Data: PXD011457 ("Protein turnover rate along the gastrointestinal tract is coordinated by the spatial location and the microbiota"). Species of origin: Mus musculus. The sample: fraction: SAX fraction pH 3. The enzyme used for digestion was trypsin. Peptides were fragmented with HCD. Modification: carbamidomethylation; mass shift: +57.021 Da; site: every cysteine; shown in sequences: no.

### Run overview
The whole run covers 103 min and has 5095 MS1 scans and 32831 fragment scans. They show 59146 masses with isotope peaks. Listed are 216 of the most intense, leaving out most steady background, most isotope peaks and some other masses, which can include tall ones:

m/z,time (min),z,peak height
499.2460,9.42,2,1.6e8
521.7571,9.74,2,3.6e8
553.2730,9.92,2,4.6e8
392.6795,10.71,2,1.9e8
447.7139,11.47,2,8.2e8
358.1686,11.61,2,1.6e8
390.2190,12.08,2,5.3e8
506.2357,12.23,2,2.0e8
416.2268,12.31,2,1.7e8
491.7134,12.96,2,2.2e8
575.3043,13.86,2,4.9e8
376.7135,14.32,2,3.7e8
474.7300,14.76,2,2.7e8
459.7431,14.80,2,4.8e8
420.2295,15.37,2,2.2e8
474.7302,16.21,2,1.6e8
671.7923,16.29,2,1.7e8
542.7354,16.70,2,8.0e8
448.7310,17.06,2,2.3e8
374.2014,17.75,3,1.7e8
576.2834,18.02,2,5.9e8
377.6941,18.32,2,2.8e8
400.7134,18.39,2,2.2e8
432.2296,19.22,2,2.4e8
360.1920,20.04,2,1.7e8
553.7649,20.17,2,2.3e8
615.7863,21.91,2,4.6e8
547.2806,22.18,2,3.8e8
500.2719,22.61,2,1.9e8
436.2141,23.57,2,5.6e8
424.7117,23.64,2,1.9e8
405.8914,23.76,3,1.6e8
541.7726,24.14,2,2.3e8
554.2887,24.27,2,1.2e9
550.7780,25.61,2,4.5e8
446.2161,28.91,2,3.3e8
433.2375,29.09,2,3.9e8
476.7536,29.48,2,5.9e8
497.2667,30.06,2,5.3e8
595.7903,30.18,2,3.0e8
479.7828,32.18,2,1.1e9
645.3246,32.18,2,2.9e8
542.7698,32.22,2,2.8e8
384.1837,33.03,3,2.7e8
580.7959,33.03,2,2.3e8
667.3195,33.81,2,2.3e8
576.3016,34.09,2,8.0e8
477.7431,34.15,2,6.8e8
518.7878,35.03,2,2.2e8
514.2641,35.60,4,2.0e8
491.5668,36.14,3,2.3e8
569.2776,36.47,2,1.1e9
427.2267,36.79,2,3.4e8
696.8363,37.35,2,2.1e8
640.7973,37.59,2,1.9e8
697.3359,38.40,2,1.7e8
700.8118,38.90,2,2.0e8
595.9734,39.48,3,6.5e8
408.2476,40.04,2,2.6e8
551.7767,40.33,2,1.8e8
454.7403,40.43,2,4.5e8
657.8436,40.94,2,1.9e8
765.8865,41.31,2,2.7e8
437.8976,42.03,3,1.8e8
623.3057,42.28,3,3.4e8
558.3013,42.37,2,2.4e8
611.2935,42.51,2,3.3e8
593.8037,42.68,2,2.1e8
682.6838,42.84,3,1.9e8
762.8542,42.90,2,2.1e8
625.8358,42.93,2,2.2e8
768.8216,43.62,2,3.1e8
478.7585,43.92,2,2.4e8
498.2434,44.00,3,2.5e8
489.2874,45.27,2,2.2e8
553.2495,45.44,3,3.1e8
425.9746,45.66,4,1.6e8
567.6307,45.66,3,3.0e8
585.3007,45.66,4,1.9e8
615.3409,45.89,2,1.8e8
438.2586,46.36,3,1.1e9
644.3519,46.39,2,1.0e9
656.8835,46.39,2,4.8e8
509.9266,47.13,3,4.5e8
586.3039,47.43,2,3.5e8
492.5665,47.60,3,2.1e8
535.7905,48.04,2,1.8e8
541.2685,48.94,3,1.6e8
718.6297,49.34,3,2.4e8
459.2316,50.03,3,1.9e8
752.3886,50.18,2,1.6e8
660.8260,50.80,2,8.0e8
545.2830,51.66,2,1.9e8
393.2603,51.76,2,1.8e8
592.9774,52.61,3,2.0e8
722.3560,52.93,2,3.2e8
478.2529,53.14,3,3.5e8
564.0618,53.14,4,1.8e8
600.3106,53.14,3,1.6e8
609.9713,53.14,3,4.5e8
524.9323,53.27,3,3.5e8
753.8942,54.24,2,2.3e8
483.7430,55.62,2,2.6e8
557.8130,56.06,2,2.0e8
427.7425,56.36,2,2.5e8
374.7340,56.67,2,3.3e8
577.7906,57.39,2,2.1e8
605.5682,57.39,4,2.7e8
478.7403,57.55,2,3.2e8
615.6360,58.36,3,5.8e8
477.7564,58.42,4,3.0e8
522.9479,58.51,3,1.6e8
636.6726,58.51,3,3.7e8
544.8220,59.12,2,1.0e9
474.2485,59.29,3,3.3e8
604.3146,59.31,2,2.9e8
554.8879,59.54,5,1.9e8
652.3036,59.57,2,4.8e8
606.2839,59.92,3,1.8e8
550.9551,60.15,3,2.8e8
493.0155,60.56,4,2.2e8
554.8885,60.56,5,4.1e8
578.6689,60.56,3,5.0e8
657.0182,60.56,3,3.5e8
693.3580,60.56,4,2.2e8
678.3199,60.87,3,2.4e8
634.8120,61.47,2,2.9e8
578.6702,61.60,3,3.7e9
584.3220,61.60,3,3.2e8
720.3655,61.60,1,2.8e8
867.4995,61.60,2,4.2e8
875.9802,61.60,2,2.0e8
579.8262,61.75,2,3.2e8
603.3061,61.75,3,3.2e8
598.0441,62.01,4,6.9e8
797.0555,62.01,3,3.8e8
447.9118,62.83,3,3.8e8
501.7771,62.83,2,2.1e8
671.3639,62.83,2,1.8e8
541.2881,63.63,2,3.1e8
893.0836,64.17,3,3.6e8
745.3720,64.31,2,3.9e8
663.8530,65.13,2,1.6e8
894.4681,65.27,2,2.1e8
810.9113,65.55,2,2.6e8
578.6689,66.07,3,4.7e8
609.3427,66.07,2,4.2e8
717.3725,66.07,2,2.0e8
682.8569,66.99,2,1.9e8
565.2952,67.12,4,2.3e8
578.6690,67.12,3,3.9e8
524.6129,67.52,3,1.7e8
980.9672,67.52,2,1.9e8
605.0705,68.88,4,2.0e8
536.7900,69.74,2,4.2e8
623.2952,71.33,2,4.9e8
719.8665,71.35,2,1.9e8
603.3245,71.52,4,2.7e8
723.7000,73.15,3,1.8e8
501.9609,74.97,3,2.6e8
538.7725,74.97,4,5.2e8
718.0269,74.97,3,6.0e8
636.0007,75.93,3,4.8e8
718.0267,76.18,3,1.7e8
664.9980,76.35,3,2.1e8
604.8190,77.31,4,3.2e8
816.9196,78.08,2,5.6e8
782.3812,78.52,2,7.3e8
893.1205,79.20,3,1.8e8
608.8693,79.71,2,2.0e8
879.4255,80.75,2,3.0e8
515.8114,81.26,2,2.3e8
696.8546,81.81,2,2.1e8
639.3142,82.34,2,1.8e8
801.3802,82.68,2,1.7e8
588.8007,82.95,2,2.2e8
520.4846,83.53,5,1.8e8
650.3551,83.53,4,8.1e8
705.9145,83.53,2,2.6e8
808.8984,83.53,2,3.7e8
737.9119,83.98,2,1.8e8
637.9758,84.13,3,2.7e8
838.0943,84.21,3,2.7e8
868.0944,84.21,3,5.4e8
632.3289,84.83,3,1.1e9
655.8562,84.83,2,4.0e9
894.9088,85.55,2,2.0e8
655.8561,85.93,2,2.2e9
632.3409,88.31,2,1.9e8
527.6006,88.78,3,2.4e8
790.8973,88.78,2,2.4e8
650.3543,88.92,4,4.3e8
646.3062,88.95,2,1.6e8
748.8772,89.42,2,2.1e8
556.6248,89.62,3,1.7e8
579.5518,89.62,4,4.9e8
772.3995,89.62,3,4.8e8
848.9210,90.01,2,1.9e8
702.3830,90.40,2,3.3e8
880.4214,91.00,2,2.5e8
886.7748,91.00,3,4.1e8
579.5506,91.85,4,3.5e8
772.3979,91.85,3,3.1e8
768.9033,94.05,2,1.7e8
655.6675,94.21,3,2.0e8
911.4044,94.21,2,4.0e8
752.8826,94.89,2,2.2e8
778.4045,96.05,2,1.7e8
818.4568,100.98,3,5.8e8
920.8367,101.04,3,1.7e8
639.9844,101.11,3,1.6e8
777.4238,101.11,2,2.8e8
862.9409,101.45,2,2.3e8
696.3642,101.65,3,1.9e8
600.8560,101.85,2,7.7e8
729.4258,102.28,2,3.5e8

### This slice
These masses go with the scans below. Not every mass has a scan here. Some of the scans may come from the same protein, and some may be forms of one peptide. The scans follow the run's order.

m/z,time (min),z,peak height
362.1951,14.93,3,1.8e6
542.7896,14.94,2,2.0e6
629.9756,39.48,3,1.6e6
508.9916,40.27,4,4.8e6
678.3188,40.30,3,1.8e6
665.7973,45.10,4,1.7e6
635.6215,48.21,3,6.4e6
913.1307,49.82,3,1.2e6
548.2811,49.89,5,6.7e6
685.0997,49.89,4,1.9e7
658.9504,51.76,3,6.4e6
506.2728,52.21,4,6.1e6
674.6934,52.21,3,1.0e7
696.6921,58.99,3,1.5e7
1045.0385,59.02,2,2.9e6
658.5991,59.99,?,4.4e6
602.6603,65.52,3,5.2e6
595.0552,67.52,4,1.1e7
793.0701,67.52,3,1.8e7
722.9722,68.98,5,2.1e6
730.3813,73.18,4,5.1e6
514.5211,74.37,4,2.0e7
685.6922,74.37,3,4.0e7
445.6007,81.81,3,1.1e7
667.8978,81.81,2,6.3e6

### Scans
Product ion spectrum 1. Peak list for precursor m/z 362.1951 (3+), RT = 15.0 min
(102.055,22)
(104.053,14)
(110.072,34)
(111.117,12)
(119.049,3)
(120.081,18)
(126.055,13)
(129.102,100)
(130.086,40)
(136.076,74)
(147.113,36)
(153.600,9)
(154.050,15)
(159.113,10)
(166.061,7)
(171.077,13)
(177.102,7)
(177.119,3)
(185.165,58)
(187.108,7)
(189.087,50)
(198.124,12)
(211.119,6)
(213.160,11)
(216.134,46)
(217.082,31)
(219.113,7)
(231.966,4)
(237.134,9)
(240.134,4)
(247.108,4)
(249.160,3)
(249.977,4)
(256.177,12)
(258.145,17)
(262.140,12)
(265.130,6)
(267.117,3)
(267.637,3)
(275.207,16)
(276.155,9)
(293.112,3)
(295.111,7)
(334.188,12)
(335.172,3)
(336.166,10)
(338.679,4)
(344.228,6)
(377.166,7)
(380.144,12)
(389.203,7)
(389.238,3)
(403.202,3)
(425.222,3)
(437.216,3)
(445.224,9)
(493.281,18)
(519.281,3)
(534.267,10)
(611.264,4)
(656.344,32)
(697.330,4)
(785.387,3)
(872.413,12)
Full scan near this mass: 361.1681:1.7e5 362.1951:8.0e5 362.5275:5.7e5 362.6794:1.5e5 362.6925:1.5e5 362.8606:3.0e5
Candidate peptides:
1. LVSEYMSKK | 99%
Protein: Alcohol dehydrogenase class-3 (Adh5, P28474)
Identified fragments: 102.055: immonium E | 104.053: immonium M | 129.102: y1-H2O | 130.086: y1-NH3 | 136.076: immonium Y | 147.113: y1 | 185.165: a2 | 213.160: b2 | 275.207: y2 | 344.228: y3-H2O | 380.144: internal SEY | 493.281: y4 | 656.344: y5 | 785.387: y6 | 872.413: y7

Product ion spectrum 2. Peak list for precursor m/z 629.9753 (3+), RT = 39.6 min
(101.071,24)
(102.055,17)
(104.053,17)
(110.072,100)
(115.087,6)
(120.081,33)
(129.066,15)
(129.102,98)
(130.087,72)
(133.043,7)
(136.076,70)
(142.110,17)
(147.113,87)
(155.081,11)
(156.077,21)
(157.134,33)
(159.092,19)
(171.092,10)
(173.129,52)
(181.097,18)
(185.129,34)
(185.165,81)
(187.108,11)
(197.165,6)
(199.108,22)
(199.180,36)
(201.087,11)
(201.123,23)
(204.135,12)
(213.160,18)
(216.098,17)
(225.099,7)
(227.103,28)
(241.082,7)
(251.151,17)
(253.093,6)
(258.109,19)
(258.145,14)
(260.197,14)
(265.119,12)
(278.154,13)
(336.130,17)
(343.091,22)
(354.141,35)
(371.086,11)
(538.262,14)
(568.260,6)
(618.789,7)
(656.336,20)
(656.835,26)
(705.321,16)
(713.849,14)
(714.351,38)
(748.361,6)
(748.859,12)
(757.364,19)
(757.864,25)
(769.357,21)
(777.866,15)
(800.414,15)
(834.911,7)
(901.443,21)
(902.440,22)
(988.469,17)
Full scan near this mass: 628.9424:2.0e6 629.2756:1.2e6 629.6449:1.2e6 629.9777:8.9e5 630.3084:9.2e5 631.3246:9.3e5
Candidate peptides:
1. TDHLALVGSSHSQEFMK via the M+1 peak | 90%
Protein: Protein transport protein Sec16B (Sec16b, Q91XT4)
Identified fragments: 101.071: immonium Q | 102.055: immonium E | 104.053: immonium M | 110.072: immonium H | 120.081: immonium F | 129.102: y1-H2O | 130.087: y1-NH3 | 147.113: y1 | 278.154: y2 | 336.130: b3-H2O | 354.141: b3 | 538.262: b5 | 618.789: y11++ | 769.357: y6

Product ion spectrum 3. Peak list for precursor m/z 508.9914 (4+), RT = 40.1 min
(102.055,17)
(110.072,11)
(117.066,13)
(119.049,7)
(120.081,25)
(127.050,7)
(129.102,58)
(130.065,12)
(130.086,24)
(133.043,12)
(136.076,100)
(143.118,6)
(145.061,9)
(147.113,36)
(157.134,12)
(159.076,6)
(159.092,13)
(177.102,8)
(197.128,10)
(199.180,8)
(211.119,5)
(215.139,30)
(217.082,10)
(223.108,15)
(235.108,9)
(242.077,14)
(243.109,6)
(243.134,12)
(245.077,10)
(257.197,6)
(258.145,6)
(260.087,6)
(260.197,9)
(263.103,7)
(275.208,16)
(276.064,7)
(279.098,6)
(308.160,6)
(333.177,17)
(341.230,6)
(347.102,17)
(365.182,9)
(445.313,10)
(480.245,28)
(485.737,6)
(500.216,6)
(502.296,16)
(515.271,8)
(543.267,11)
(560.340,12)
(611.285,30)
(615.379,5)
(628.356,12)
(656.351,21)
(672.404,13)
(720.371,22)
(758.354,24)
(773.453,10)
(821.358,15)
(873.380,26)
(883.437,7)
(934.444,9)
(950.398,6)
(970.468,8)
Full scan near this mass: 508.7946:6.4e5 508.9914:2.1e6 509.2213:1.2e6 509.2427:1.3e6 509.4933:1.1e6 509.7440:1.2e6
Candidate peptides:
1. LARWEYDESYCDAVKK | 99%
Protein: Glycosaminoglycan xylosylkinase (Fam20b, Q8VCS3)
Identified fragments: 102.055: immonium E | 129.102: y1-H2O | 130.086: y1-NH3 | 133.043: immonium C(cam) | 136.076: immonium Y | 147.113: y1 | 157.134: a2 | 159.092: immonium W | 257.197: y2-H2O | 275.208: y2 | 341.230: b3 | 347.102: internal CDA | 445.313: y4 | 485.737: y8++ | 543.267: internal ARWE | 560.340: y5 | 628.356: a5 | 656.351: b5 | 720.371: y6 | 883.437: y7 | 934.444: b7 | 970.468: y8
Likely interfering peptide: ELTGLGNALK (2+), giving 243.134: b2 | 260.197: y2 | 502.296: y5 | 615.379: y6 | 672.404: y7 | 773.453: y8

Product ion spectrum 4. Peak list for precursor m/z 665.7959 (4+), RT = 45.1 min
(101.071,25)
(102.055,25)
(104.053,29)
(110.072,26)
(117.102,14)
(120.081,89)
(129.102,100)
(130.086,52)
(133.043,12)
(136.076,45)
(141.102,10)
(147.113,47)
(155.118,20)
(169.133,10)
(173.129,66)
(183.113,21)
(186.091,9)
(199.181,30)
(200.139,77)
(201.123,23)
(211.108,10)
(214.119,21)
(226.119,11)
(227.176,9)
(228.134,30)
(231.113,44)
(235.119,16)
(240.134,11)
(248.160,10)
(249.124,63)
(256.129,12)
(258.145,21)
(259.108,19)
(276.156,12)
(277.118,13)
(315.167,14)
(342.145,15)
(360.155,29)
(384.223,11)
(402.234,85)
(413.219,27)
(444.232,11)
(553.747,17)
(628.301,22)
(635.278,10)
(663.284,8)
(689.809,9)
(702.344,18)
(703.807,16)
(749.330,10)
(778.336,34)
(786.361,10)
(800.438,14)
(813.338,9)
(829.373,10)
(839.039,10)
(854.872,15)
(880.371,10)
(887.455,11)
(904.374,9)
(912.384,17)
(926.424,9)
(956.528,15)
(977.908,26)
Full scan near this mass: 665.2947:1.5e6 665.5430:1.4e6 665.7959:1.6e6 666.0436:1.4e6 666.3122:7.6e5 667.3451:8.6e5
Candidate peptides:
1. EFTVNIMDTCERCDGKGNEPGTK via the M+2 peak | 85%
2. none of these | 15%
Protein: DnaJ homolog subfamily A member 3, mitochondrial (Dnaja3, Q99M87)
Identified fragments: 102.055: a1 | 104.053: immonium M | 120.081: immonium F | 129.102: y1-H2O | 130.086: y1-NH3 | 133.043: immonium C(cam) | 147.113: y1 | 248.160: y2 | 249.124: a2 | 256.129: internal PGT | 259.108: b2-H2O | 277.118: b2 | 315.167: internal TVN | 360.155: b3-H2O | 384.223: y4-H2O | 402.234: y4 | 444.232: y9++ | 702.344: y7 | 854.872: y15++ | 887.455: y9 | 912.384: y16++ | 977.908: y17++

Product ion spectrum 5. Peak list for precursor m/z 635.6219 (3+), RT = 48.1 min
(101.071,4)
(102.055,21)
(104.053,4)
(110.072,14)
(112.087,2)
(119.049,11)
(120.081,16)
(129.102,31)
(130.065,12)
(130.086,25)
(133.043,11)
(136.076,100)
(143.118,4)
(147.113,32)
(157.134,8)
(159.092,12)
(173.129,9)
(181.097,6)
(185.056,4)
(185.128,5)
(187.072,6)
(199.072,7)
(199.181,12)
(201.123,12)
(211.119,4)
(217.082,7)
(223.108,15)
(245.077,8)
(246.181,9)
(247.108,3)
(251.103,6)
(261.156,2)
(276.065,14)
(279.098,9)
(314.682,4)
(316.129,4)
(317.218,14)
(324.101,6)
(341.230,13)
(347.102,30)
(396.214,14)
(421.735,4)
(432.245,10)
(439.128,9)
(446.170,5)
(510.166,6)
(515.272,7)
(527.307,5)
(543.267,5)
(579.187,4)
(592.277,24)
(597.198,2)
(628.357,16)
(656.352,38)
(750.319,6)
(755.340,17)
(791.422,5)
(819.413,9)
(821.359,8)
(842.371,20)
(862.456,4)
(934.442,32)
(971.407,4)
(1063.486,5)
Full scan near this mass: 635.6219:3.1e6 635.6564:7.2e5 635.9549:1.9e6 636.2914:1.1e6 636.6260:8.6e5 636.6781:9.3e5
Relative to scan 3, this peptide measures about 128.09 Da lighter. Recurring here: that scan's b3, b5, b7 and y1. Moved by the same mass: that scan's y4 to 317.218 (y3 here), y5 to 432.245 (y4 here), y6 to 592.277 (y5 here), y7 to 755.340 (y6 here), y8 to 842.371 (y7 here).
Candidate peptides:
1. LARWEYDESYCDAVK | 99%
Protein: Glycosaminoglycan xylosylkinase (Fam20b, Q8VCS3)
Identified fragments: 102.055: immonium E | 112.087: immonium R-NH3 | 129.102: y1-H2O | 130.086: y1-NH3 | 133.043: immonium C(cam) | 136.076: immonium Y | 147.113: y1 | 157.134: a2 | 159.092: immonium W | 185.128: b2 | 187.072: internal DA | 199.072: internal ES-H2O | 217.082: internal ES | 223.108: internal SY-CO | 245.077: internal DE | 246.181: y2 | 251.103: internal SY | 276.065: internal CD | 279.098: internal YD | 316.129: internal WE | 317.218: y3 | 324.101: internal YC | 341.230: b3 | 347.102: internal CDA | 432.245: y4 | 439.128: internal YCD | 446.170: internal CDAV | 510.166: internal YCDA | 527.307: b4 | 543.267: internal ARWE | 592.277: y5 | 628.357: a5 | 656.352: b5 | 755.340: y6 | 791.422: a6 | 819.413: b6 | 842.371: y7 | 934.442: b7 | 971.407: y8 | 1063.486: b8

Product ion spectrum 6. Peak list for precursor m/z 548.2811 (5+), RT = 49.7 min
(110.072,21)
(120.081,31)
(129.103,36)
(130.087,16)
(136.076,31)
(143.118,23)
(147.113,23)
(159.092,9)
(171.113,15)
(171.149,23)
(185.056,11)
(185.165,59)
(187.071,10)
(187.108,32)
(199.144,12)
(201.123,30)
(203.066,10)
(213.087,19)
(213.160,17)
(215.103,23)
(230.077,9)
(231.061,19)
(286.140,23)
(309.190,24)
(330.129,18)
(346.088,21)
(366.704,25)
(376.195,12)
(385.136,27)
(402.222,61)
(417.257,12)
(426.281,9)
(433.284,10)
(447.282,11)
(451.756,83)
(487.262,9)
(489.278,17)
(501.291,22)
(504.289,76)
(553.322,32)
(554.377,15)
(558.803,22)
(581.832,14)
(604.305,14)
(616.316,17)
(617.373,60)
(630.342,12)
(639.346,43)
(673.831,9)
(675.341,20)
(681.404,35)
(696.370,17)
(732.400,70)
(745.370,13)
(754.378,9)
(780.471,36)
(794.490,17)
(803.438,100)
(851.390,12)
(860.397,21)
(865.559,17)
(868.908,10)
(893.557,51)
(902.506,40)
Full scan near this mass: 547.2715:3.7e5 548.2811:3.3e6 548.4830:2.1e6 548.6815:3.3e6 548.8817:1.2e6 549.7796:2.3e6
Candidate peptides:
1. VLGRKPELPDGDNDDDVVADISNRK | 99%
Protein: Scinderin (Scin, Q60604)
Identified fragments: 129.103: y1-H2O | 130.087: y1-NH3 | 143.118: internal LG-CO | 147.113: y1 | 171.113: internal LG | 171.149: internal VV-CO | 185.165: a2 | 187.071: internal AD | 187.108: internal DV-CO | 199.144: internal VV | 201.123: internal IS | 203.066: internal DD-CO | 213.087: internal PD | 213.160: b2 | 215.103: internal DV | 230.077: internal DN | 231.061: internal DD | 286.140: internal VAD | 309.190: y5++ | 330.129: internal DDV | 346.088: internal DDD | 366.704: y6++ | 385.136: internal PDGD | 402.222: y7++ | 417.257: y3 | 426.281: b4 | 447.282: b8++ | 451.756: y8++ | 487.262: y4-NH3 | 501.291: y9++ | 504.289: y4 | 553.322: b10++ | 554.377: b5 | 558.803: y10++ | 581.832: b11++ | 616.316: y11++ | 617.373: y5 | 630.342: b12-H2O++ | 639.346: b12++ | 673.831: y12++ | 696.370: b13++ | 732.400: y6 | 745.370: b21+++ | 780.471: b7 | 803.438: y7 | 860.397: b16-NH3++ | 865.559: a8 | 868.908: b16++ | 893.557: b8 | 902.506: y8

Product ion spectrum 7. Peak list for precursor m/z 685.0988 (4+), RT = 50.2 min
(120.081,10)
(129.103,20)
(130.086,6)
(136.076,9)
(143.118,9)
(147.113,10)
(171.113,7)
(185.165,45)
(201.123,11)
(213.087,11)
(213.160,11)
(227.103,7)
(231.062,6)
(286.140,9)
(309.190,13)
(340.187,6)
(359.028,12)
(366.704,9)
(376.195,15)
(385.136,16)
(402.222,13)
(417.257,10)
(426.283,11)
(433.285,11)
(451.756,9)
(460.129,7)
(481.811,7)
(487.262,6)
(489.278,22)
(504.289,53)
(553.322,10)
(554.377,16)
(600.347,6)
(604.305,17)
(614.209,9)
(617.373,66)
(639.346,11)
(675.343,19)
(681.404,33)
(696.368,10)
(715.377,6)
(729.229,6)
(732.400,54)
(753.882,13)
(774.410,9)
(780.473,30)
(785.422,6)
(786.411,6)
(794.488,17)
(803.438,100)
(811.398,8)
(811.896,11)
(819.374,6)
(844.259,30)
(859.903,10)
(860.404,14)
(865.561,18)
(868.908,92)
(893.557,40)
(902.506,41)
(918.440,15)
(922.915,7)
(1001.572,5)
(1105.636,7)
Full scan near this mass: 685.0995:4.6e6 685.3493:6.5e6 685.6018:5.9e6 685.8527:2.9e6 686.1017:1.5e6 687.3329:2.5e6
The same neutral mass as scan 6, at another charge. Recurring here: that scan's y5, y5++, y6, y6++, y7, y7++, y8 and y8++.
Candidate peptides:
1. VLGRKPELPDGDNDDDVVADISNRK | 99%
Protein: Scinderin (Scin, Q60604)
Identified fragments: 129.103: y1-H2O | 130.086: y1-NH3 | 143.118: internal LG-CO | 147.113: y1 | 171.113: internal LG | 185.165: a2 | 201.123: internal IS | 213.087: internal PD | 213.160: b2 | 227.103: internal PE | 231.062: internal DD | 286.140: internal VAD | 309.190: y5++ | 340.187: internal PEL | 366.704: y6++ | 385.136: internal PDGD | 402.222: y7++ | 417.257: y3 | 426.283: b4 | 451.756: y8++ | 460.129: internal DNDD | 487.262: y4-NH3 | 504.289: y4 | 553.322: b10++ | 554.377: b5 | 600.347: y5-NH3 | 614.209: internal PDGDND | 617.373: y5 | 639.346: b12++ | 696.368: b13++ | 715.377: y6-NH3 | 732.400: y6 | 753.882: b14++ | 780.473: b7 | 785.422: y7-H2O | 786.411: y7-NH3 | 803.438: y7 | 811.398: b15++ | 811.896: b15++ isotope | 859.903: b16-H2O++ | 860.404: b16-H2O++ isotope | 865.561: a8 | 868.908: b16++ | 893.557: b8 | 902.506: y8 | 918.440: b17++ | 922.915: y17++ | 1001.572: y9 | 1105.636: b10

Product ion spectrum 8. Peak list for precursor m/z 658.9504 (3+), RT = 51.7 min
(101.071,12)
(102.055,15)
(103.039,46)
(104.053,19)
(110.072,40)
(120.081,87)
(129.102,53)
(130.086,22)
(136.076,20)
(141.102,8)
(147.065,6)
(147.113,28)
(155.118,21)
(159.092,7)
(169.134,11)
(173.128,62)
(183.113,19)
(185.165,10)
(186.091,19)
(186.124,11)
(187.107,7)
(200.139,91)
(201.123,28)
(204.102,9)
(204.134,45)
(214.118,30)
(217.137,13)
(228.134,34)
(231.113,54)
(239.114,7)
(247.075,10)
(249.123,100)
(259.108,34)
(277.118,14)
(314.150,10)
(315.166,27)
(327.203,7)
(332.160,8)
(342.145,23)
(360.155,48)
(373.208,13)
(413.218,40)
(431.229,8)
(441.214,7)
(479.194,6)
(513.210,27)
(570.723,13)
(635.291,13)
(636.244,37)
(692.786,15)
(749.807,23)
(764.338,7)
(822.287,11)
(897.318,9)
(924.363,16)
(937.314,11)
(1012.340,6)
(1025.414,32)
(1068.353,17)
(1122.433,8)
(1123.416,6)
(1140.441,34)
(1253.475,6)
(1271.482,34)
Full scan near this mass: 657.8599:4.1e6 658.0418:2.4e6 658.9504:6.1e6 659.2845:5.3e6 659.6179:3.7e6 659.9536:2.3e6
Candidate peptides:
1. EFTVNIMDTCERCDGK | 99%
Protein: DnaJ homolog subfamily A member 3, mitochondrial (Dnaja3, Q99M87)
Identified fragments: 102.055: a1 | 104.053: immonium M | 120.081: immonium F | 129.102: y1-H2O | 130.086: y1-NH3 | 147.113: y1 | 173.128: internal TV-CO | 183.113: internal TV-H2O | 186.124: y2-H2O | 187.107: y2-NH3 | 200.139: internal NI-CO | 201.123: internal TV | 204.134: y2 | 214.118: internal VN | 228.134: internal NI | 247.075: internal MD | 249.123: a2 | 259.108: b2-H2O | 277.118: b2 | 315.166: internal TVN | 327.203: internal VNI | 360.155: b3-H2O | 479.194: y4 | 513.210: y8++ | 570.723: y9++ | 635.291: y5 | 636.244: y10++ | 692.786: y11++ | 749.807: y12++ | 764.338: y6 | 924.363: y7 | 1025.414: y8 | 1122.433: y9-H2O | 1123.416: y9-NH3 | 1140.441: y9 | 1253.475: y10-H2O | 1271.482: y10

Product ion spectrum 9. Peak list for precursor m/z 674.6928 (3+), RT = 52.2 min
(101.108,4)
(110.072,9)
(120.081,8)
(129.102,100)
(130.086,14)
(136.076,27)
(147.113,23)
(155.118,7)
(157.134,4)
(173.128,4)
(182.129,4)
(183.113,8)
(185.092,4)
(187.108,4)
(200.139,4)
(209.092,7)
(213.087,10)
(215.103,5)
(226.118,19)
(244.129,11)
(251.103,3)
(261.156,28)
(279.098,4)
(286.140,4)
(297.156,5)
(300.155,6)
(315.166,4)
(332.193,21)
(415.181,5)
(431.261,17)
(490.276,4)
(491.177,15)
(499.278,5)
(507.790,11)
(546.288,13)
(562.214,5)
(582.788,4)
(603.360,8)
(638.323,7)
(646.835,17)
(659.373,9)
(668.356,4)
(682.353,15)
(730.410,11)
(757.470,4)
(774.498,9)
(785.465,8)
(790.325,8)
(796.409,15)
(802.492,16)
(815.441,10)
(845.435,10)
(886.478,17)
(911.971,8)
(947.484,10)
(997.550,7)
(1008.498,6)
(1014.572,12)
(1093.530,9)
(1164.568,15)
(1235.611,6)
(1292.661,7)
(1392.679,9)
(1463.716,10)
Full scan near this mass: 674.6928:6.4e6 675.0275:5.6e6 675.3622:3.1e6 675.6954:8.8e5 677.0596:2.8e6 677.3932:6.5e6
Candidate peptides:
1. KAYVRLAPDYDALDVANK | 99%
Protein: Large ribosomal subunit protein uL23 (Rpl23a, P62751)
Identified fragments: 101.108: a1 | 129.102: y1-H2O | 130.086: y1-NH3 | 136.076: immonium Y | 147.113: y1 | 182.129: b2-H2O | 183.113: b2-NH3 | 185.092: internal PD-CO | 187.108: internal DV-CO | 200.139: b2 | 213.087: internal PD | 215.103: internal DV | 244.129: y2-NH3 | 251.103: internal DY-CO | 261.156: y2 | 279.098: internal DY | 286.140: internal DVA | 300.155: internal DAL | 315.166: y3-NH3 | 332.193: y3 | 415.181: internal DALD | 431.261: y4 | 490.276: internal AYVR | 491.177: internal PDYD | 499.278: b9-NH3++ | 507.790: b9++ | 546.288: y5 | 562.214: internal PDYDA | 638.323: b11-NH3++ | 646.835: b11++ | 659.373: y6 | 682.353: b12++ | 730.410: y7 | 774.498: a7 | 785.465: b7-NH3 | 796.409: b14++ | 802.492: b7 | 845.435: y8 | 911.971: y16++ | 947.484: y17++ | 997.550: b9-NH3 | 1008.498: y9 | 1014.572: b9 | 1292.661: b11

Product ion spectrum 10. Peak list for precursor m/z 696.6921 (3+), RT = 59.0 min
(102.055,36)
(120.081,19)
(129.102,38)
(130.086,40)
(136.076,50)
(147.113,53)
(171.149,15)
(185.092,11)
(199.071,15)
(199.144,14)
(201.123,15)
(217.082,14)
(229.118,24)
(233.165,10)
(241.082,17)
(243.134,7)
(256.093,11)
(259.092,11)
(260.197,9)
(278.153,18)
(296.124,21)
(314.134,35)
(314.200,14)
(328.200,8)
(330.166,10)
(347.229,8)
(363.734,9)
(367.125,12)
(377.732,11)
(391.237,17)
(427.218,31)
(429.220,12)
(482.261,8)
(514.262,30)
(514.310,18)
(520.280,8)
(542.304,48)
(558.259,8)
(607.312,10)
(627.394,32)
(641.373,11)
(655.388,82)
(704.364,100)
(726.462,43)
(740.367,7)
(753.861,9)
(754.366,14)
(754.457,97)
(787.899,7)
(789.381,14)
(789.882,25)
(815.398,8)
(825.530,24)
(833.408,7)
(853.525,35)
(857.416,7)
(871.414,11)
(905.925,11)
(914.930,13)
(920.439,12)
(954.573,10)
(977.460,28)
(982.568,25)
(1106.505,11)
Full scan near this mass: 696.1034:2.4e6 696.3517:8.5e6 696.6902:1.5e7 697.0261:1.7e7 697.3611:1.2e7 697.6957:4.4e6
Candidate peptides:
1. GRSQLIVVEEGSEPSELMK | 99%
Protein: Scinderin (Scin, Q60604)
Identified fragments: 102.055: immonium E | 129.102: y1-H2O | 130.086: y1-NH3 | 147.113: y1 | 171.149: internal VV-CO | 185.092: internal PS | 199.071: internal SE-H2O | 199.144: internal VV | 201.123: internal VE-CO | 217.082: internal SE | 229.118: internal VE | 241.082: internal EE-H2O | 243.134: internal EL | 259.092: internal EE | 278.153: y2 | 296.124: internal SEP-H2O | 314.134: internal SEP | 328.200: b6++ | 330.166: internal SEL | 377.732: b7++ | 391.237: y3 | 427.218: internal PSEL | 429.220: b4 | 514.310: a5 | 520.280: y4 | 542.304: b5 | 558.259: internal PSELM | 607.312: y5 | 627.394: a6 | 655.388: b6 | 704.364: y6 | 726.462: a7 | 754.457: b7 | 815.398: y7-H2O | 825.530: a8 | 833.408: y7 | 853.525: b8 | 920.439: y8 | 954.573: a9 | 977.460: y9 | 982.568: b9 | 1106.505: y10

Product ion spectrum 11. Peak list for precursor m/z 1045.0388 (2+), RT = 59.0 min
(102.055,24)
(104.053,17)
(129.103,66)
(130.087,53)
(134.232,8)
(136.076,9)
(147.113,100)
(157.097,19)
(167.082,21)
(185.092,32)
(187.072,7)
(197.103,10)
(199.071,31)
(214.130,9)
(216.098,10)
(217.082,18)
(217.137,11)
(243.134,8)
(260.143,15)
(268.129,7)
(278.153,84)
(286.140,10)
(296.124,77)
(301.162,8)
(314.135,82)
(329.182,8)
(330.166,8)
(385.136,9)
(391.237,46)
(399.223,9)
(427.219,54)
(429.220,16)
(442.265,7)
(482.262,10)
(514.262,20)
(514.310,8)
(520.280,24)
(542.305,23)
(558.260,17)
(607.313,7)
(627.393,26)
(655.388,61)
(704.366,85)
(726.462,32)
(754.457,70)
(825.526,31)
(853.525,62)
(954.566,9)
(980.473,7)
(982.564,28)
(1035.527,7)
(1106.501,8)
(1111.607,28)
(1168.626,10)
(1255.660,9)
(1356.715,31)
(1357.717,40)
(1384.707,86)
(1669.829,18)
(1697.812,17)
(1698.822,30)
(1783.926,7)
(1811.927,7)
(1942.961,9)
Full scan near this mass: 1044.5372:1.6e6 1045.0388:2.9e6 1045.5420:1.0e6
Candidate peptides:
1. GRSQLIVVEEGSEPSELMK via the M+1 peak | 99%
Protein: Scinderin (Scin, Q60604)
Identified fragments: 102.055: immonium E | 104.053: immonium M | 129.103: y1-H2O | 130.087: y1-NH3 | 147.113: y1 | 157.097: internal PS-CO | 167.082: internal PS-H2O | 185.092: internal PS | 187.072: internal EG | 197.103: b2-NH3 | 199.071: internal SE-H2O | 214.130: b2 | 216.098: internal SQ | 217.082: internal SE | 243.134: internal EL | 260.143: y2-H2O | 278.153: y2 | 296.124: internal SEP-H2O | 301.162: b3 | 314.135: internal SEP | 329.182: internal SQL | 330.166: internal SEL | 391.237: y3 | 427.219: internal PSEL | 429.220: b4 | 442.265: internal SQLI | 514.310: a5 | 520.280: y4 | 542.305: b5 | 558.260: internal PSELM | 607.313: y5 | 627.393: a6 | 655.388: b6 | 704.366: y6 | 726.462: a7 | 754.457: b7 | 825.526: a8 | 853.525: b8 | 982.564: b9 | 1035.527: p-H2O++ | 1106.501: y10 | 1111.607: b10 | 1168.626: b11 | 1255.660: b12 | 1356.715: a13 | 1357.717: a13 isotope | 1384.707: b13

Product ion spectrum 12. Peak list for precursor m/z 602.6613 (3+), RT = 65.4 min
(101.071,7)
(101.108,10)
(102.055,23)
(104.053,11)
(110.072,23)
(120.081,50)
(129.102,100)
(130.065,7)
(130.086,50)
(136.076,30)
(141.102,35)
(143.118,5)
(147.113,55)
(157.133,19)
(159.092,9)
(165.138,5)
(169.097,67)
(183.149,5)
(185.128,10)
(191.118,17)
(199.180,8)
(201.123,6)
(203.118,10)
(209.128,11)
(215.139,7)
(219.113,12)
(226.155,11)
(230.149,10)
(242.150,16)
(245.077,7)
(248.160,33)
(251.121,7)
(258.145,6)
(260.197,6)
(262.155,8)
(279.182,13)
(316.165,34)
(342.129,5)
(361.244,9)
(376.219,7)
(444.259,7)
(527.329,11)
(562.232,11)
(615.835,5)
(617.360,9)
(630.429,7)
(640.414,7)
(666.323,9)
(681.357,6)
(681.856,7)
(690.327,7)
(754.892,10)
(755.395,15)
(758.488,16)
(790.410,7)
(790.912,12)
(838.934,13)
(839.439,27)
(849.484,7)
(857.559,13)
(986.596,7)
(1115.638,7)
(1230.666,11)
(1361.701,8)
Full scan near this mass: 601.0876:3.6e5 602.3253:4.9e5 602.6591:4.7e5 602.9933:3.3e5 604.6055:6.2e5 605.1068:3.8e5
Candidate peptides:
1. KPAFMDEEVQRILTK via the M+1 peak | 90%
Protein: Small ribosomal subunit protein mS22 (Mrps22, Q9CXW2)
Identified fragments: 101.071: immonium Q | 101.108: a1 | 102.055: immonium E | 104.053: immonium M | 120.081: immonium F | 129.102: y1-H2O | 130.086: y1-NH3 | 147.113: y1 | 209.128: b2-NH3 | 226.155: b2 | 230.149: y2-H2O | 248.160: y2 | 279.182: b3-H2O | 316.165: internal PAF | 361.244: y3 | 444.259: b4 | 562.232: internal PAFMD | 615.835: y10++ | 630.429: y5 | 666.323: b11++ | 681.357: y11++ | 681.856: y11++ isotope | 690.327: b6 | 754.892: y12++ | 755.395: y12++ isotope | 758.488: y6 | 790.410: y13++ | 790.912: y13++ isotope | 838.934: y14++ | 839.439: y14++ isotope | 857.559: y7 | 986.596: y8 | 1115.638: y9 | 1230.666: y10 | 1361.701: y11

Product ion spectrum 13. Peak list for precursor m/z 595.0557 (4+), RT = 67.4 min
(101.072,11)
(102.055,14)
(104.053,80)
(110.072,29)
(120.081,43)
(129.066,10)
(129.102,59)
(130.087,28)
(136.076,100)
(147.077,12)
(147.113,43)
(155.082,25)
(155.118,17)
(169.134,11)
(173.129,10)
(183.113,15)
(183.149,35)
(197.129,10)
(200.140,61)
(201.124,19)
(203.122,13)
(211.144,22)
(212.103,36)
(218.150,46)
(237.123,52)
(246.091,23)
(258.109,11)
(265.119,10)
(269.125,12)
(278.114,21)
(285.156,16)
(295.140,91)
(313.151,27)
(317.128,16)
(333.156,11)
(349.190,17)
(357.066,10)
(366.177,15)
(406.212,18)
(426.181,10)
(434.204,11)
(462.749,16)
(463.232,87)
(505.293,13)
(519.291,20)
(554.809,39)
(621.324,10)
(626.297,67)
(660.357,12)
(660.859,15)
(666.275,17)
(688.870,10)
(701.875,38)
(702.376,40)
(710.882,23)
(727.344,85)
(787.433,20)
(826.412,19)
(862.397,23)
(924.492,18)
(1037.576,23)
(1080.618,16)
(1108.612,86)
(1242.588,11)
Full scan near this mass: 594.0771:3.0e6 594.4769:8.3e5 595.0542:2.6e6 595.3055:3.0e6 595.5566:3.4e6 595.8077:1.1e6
Candidate peptides:
1. SSTELLRHLAPGGTMVTYGGMAK | 99%
Protein: Enoyl-[acyl-carrier-protein] reductase, mitochondrial (Mecr, Q9DCS3)
Identified fragments: 102.055: immonium E | 104.053: immonium M | 110.072: immonium H | 129.102: y1-H2O | 130.087: y1-NH3 | 136.076: immonium Y | 147.077: a2 | 147.113: y1 | 155.082: internal PG | 200.140: y2-H2O | 201.124: y2-NH3 | 212.103: internal PGG | 218.150: y2 | 237.123: internal TY-CO | 246.091: internal GGM | 258.109: b3-H2O | 265.119: internal TY | 278.114: internal YGG | 313.151: internal PGGT | 317.128: internal GGMA | 349.190: y3 | 406.212: y4 | 462.749: b8++ | 463.232: y5 | 519.291: b9++ | 554.809: b10++ | 626.297: y6 | 660.357: b13++ | 660.859: b13++ isotope | 701.875: b14-H2O++ | 702.376: b14-H2O++ isotope | 710.882: b14++ | 727.344: y7 | 787.433: b7 | 826.412: y8 | 924.492: b8 | 1037.576: b9 | 1080.618: a10 | 1108.612: b10

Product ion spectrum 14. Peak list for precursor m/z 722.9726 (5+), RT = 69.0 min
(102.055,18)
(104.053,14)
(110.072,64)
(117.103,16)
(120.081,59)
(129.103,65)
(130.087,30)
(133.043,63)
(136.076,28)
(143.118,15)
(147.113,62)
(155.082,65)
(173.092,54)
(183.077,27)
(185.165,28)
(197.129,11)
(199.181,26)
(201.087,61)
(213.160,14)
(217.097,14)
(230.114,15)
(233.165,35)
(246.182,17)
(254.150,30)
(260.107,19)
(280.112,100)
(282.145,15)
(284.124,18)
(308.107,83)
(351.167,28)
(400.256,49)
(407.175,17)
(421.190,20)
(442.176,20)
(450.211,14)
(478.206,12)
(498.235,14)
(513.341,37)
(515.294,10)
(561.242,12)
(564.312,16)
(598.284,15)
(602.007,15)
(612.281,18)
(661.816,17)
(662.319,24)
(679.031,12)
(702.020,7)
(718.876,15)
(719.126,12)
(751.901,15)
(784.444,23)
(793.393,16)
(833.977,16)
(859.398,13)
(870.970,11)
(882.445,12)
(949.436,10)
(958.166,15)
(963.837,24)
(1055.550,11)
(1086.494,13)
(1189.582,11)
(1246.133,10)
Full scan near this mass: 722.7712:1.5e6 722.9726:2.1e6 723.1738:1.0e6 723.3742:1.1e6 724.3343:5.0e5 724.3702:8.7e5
Candidate peptides:
1. EAVCFIPGEGHTLQEHHVVLVEGGRTQDLPGVK via the M+2 peak | 90%
Protein: Small ribosomal subunit protein uS12m (Mrps12, O35680)
Identified fragments: 102.055: a1 | 110.072: immonium H | 120.081: immonium F | 129.103: y1-H2O | 130.087: y1-NH3 | 133.043: immonium C(cam) | 147.113: y1 | 173.092: a2 | 183.077: b2-H2O | 201.087: b2 | 246.182: y2 | 254.150: internal PGV | 282.145: b3-H2O | 284.124: internal PGE | 400.256: y4 | 407.175: internal VCF | 421.190: internal CFI | 442.176: b4-H2O | 478.206: internal PGEGH | 513.341: y5 | 564.312: y11++ | 602.007: y17+++ | 784.444: y15++ | 833.977: y16++ | 963.837: y27+++

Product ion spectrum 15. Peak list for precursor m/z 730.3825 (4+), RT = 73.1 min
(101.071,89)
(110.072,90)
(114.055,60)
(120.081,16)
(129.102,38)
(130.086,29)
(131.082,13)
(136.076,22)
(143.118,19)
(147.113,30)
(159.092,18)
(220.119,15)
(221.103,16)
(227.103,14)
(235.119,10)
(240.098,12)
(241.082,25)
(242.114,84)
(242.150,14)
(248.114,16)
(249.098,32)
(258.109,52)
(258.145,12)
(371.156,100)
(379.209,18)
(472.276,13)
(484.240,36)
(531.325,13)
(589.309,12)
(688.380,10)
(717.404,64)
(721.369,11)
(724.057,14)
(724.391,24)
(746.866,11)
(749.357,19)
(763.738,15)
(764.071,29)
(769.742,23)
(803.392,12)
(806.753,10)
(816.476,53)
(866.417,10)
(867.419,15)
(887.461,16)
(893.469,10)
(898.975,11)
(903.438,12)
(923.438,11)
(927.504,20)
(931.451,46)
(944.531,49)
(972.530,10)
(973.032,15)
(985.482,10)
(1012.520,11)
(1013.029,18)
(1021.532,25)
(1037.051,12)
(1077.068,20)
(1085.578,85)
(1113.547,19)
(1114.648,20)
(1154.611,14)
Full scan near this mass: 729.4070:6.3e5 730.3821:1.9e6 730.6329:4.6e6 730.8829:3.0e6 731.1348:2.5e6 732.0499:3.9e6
Candidate peptides:
1. [Acetyl]-AQELQHPEFARAGQQAGLQVWRVEK | 99%
Protein: Scinderin (Scin, Q60604)
Identified fragments: 101.071: immonium Q | 110.072: immonium H | 114.055: b1 | 120.081: immonium F | 129.102: y1-H2O | 130.086: y1-NH3 | 147.113: y1 | 159.092: immonium W | 227.103: internal PE | 235.119: internal HP | 240.098: internal QE-H2O | 242.114: b2 | 242.150: internal LQ | 258.109: internal QE | 258.145: y2-H2O | 371.156: b3 | 379.209: internal LQH | 484.240: b4 | 531.325: y4 | 717.404: y5 | 724.057: y19+++ | 724.391: y19+++ isotope | 749.357: b6 | 769.742: y20+++ | 803.392: b14++ | 816.476: y6 | 867.419: b15++ | 927.504: y7-NH3 | 931.451: b17++ | 944.531: y7 | 972.530: y17++ | 973.032: y17++ isotope | 1037.051: y18++ | 1077.068: y19-NH3++ | 1085.578: y19++

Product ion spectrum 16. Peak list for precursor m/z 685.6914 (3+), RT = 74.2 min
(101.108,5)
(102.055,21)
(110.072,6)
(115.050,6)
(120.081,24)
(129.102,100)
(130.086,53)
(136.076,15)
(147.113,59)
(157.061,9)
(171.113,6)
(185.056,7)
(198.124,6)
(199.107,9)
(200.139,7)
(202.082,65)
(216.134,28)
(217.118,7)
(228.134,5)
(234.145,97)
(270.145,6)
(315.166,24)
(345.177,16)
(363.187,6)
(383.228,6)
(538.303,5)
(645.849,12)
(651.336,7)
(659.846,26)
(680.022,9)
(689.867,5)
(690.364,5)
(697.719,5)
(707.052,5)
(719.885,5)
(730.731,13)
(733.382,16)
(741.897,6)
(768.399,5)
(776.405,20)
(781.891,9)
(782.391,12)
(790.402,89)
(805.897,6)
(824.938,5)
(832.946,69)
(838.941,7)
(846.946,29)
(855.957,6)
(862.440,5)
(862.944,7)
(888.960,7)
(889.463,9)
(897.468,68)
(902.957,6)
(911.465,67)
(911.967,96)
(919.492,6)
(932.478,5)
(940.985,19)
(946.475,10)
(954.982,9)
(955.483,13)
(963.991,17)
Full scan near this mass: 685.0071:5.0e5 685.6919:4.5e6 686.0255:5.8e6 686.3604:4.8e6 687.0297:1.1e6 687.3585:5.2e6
Candidate peptides:
1. SNLLSRFTRNEFNLESK | 99%
Protein: Ras-related protein Rab-11B (Rab11b, P46638) (or a close relative)
Identified fragments: 101.108: immonium K | 102.055: immonium E | 120.081: immonium F | 129.102: y1-H2O | 130.086: y1-NH3 | 147.113: y1 | 185.056: b2-NH3 | 200.139: internal NL-CO | 202.082: b2 | 216.134: y2-H2O | 217.118: y2-NH3 | 228.134: internal NL | 234.145: y2 | 315.166: b3 | 345.177: y3-H2O | 363.187: y3 | 538.303: b9++ | 651.336: b11-NH3++ | 659.846: b11++ | 680.022: p-NH3+++ | 733.382: b12++ | 781.891: b13-NH3++ | 782.391: b13-NH3++ isotope | 790.402: b13++ | 805.897: y13-NH3++ | 846.946: b14++ | 862.440: y14-NH3++ | 862.944: y14-NH3++ isotope | 902.957: b15-NH3++ | 911.465: b15++ | 911.967: b15++ isotope | 919.492: b8 | 946.475: b16-NH3++ | 954.982: b16++ | 955.483: b16++ isotope

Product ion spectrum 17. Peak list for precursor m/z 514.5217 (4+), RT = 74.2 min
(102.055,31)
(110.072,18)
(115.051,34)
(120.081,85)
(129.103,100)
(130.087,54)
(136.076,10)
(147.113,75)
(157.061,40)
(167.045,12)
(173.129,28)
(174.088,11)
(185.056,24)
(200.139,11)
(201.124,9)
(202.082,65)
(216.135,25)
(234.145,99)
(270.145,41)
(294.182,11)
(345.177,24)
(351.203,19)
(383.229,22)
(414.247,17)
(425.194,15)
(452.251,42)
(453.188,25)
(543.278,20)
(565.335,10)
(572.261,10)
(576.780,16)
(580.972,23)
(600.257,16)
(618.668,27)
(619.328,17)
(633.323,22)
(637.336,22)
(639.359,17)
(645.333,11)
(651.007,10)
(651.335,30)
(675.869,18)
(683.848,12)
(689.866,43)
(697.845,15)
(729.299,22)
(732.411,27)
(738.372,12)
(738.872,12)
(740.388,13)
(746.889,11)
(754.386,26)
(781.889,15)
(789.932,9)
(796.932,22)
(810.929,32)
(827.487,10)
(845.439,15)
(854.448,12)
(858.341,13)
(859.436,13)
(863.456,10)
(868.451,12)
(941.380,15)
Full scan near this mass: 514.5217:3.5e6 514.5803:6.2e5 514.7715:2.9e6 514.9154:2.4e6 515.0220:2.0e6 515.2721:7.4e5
The same neutral mass as scan 16, in a different charge state and at about the same time. Recurring here: that scan's b2, y1 and y2.
Candidate peptides:
1. SNLLSRFTRNEFNLESK | 90%
Protein: Ras-related protein Rab-11B (Rab11b, P46638) (or a close relative)
Identified fragments: 102.055: immonium E | 120.081: immonium F | 129.103: y1-H2O | 130.087: y1-NH3 | 147.113: y1 | 174.088: a2 | 185.056: b2-NH3 | 202.082: b2 | 216.135: y2-H2O | 234.145: y2 | 345.177: y3-H2O | 543.278: y13+++ | 580.972: y14+++ | 618.668: y15+++ | 651.335: b11-NH3++ | 683.848: y11-H2O++ | 781.889: b13-NH3++

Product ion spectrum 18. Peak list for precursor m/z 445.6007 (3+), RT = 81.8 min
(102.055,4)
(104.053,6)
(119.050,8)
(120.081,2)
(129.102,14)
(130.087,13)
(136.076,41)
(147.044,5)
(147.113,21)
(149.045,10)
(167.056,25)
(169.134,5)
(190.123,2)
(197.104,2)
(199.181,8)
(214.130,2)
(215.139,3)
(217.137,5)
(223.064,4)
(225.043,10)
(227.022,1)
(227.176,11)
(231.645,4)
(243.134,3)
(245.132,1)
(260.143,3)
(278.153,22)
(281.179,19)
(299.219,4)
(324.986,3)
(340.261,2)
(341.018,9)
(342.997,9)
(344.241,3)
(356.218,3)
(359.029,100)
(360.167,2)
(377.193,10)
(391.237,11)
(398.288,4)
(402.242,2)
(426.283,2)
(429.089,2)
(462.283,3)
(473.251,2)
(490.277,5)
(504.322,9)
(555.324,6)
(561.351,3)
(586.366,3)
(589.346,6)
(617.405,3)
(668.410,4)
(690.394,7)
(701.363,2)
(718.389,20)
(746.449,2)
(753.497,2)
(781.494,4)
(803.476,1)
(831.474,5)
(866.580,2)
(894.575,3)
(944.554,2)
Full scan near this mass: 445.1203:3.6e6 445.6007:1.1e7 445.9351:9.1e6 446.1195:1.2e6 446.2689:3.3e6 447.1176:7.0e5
Candidate peptides:
1. YGRIVEILLMK | 99%
Protein: RNA binding motif protein, X-linked-like-1 (Rbmxl1, Q91VM5)
Identified fragments: 102.055: immonium E | 104.053: immonium M | 129.102: y1-H2O | 130.087: y1-NH3 | 136.076: immonium Y | 147.113: y1 | 260.143: y2-H2O | 278.153: y2 | 340.261: internal ILL | 356.218: internal EIL | 360.167: b3-NH3 | 377.193: b3 | 391.237: y3 | 426.283: internal GRIV | 462.283: a4 | 473.251: b4-NH3 | 490.277: b4 | 504.322: y4 | 561.351: a5 | 586.366: y10++ | 589.346: b5 | 617.405: y5 | 690.394: a6 | 701.363: b6-NH3 | 718.389: b6 | 746.449: y6 | 803.476: a7 | 831.474: b7 | 944.554: b8

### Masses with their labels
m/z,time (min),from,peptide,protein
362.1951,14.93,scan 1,LVSEYMSKK,Adh5
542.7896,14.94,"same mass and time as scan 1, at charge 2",LVSEYMSKK,Adh5
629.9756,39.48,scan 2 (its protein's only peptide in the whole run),TDHLALVGSSHSQEFMK via the M+1 peak,Sec16b (rests on one peptide)
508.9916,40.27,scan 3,LARWEYDESYCDAVKK,Fam20b
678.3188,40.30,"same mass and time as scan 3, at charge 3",LARWEYDESYCDAVKK,Fam20b
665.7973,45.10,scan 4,EFTVNIMDTCERCDGKGNEPGTK via the M+2 peak,Dnaja3
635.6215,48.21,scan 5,LARWEYDESYCDAVK,Fam20b
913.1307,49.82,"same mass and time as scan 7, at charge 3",VLGRKPELPDGDNDDDVVADISNRK,Scin
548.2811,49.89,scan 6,VLGRKPELPDGDNDDDVVADISNRK,Scin
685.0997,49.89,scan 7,VLGRKPELPDGDNDDDVVADISNRK,Scin
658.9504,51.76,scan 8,EFTVNIMDTCERCDGK,Dnaja3
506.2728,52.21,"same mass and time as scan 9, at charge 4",KAYVRLAPDYDALDVANK,Rpl23a
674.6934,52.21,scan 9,KAYVRLAPDYDALDVANK,Rpl23a
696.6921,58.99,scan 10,GRSQLIVVEEGSEPSELMK,Scin
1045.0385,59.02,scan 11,GRSQLIVVEEGSEPSELMK via the M+1 peak,Scin
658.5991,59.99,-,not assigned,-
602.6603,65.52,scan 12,KPAFMDEEVQRILTK via the M+1 peak,Mrps22
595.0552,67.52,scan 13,SSTELLRHLAPGGTMVTYGGMAK,Mecr
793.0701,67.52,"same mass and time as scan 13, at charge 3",SSTELLRHLAPGGTMVTYGGMAK,Mecr
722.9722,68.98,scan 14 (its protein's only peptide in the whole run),EAVCFIPGEGHTLQEHHVVLVEGGRTQDLPGVK via the M+2 peak,Mrps12 (rests on one peptide)
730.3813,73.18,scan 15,[Acetyl]-AQELQHPEFARAGQQAGLQVWRVEK,Scin
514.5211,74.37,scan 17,SNLLSRFTRNEFNLESK,Rab11b (or a close relative)
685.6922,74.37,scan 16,SNLLSRFTRNEFNLESK,Rab11b (or a close relative)
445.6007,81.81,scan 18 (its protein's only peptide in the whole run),YGRIVEILLMK,Rbmxl1 (rests on one peptide)
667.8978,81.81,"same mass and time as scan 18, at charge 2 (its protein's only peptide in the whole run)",YGRIVEILLMK,Rbmxl1 (rests on one peptide)

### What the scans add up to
- Scans 3 and 5: 2 peptides of Glycosaminoglycan xylosylkinase (Fam20b, Q8VCS3). These scans cover residues 247-262 of its 409 residues.
- Scans 4 and 8: 2 peptides of DnaJ homolog subfamily A member 3, mitochondrial (Dnaja3, Q99M87). These scans cover residues 227-249 of its 480 residues.
- Scans 6, 7, 10, 11 and 15: 3 peptides of Scinderin (Scin, Q60604). These scans cover residues 2-26 and 204-247 of its 715 residues.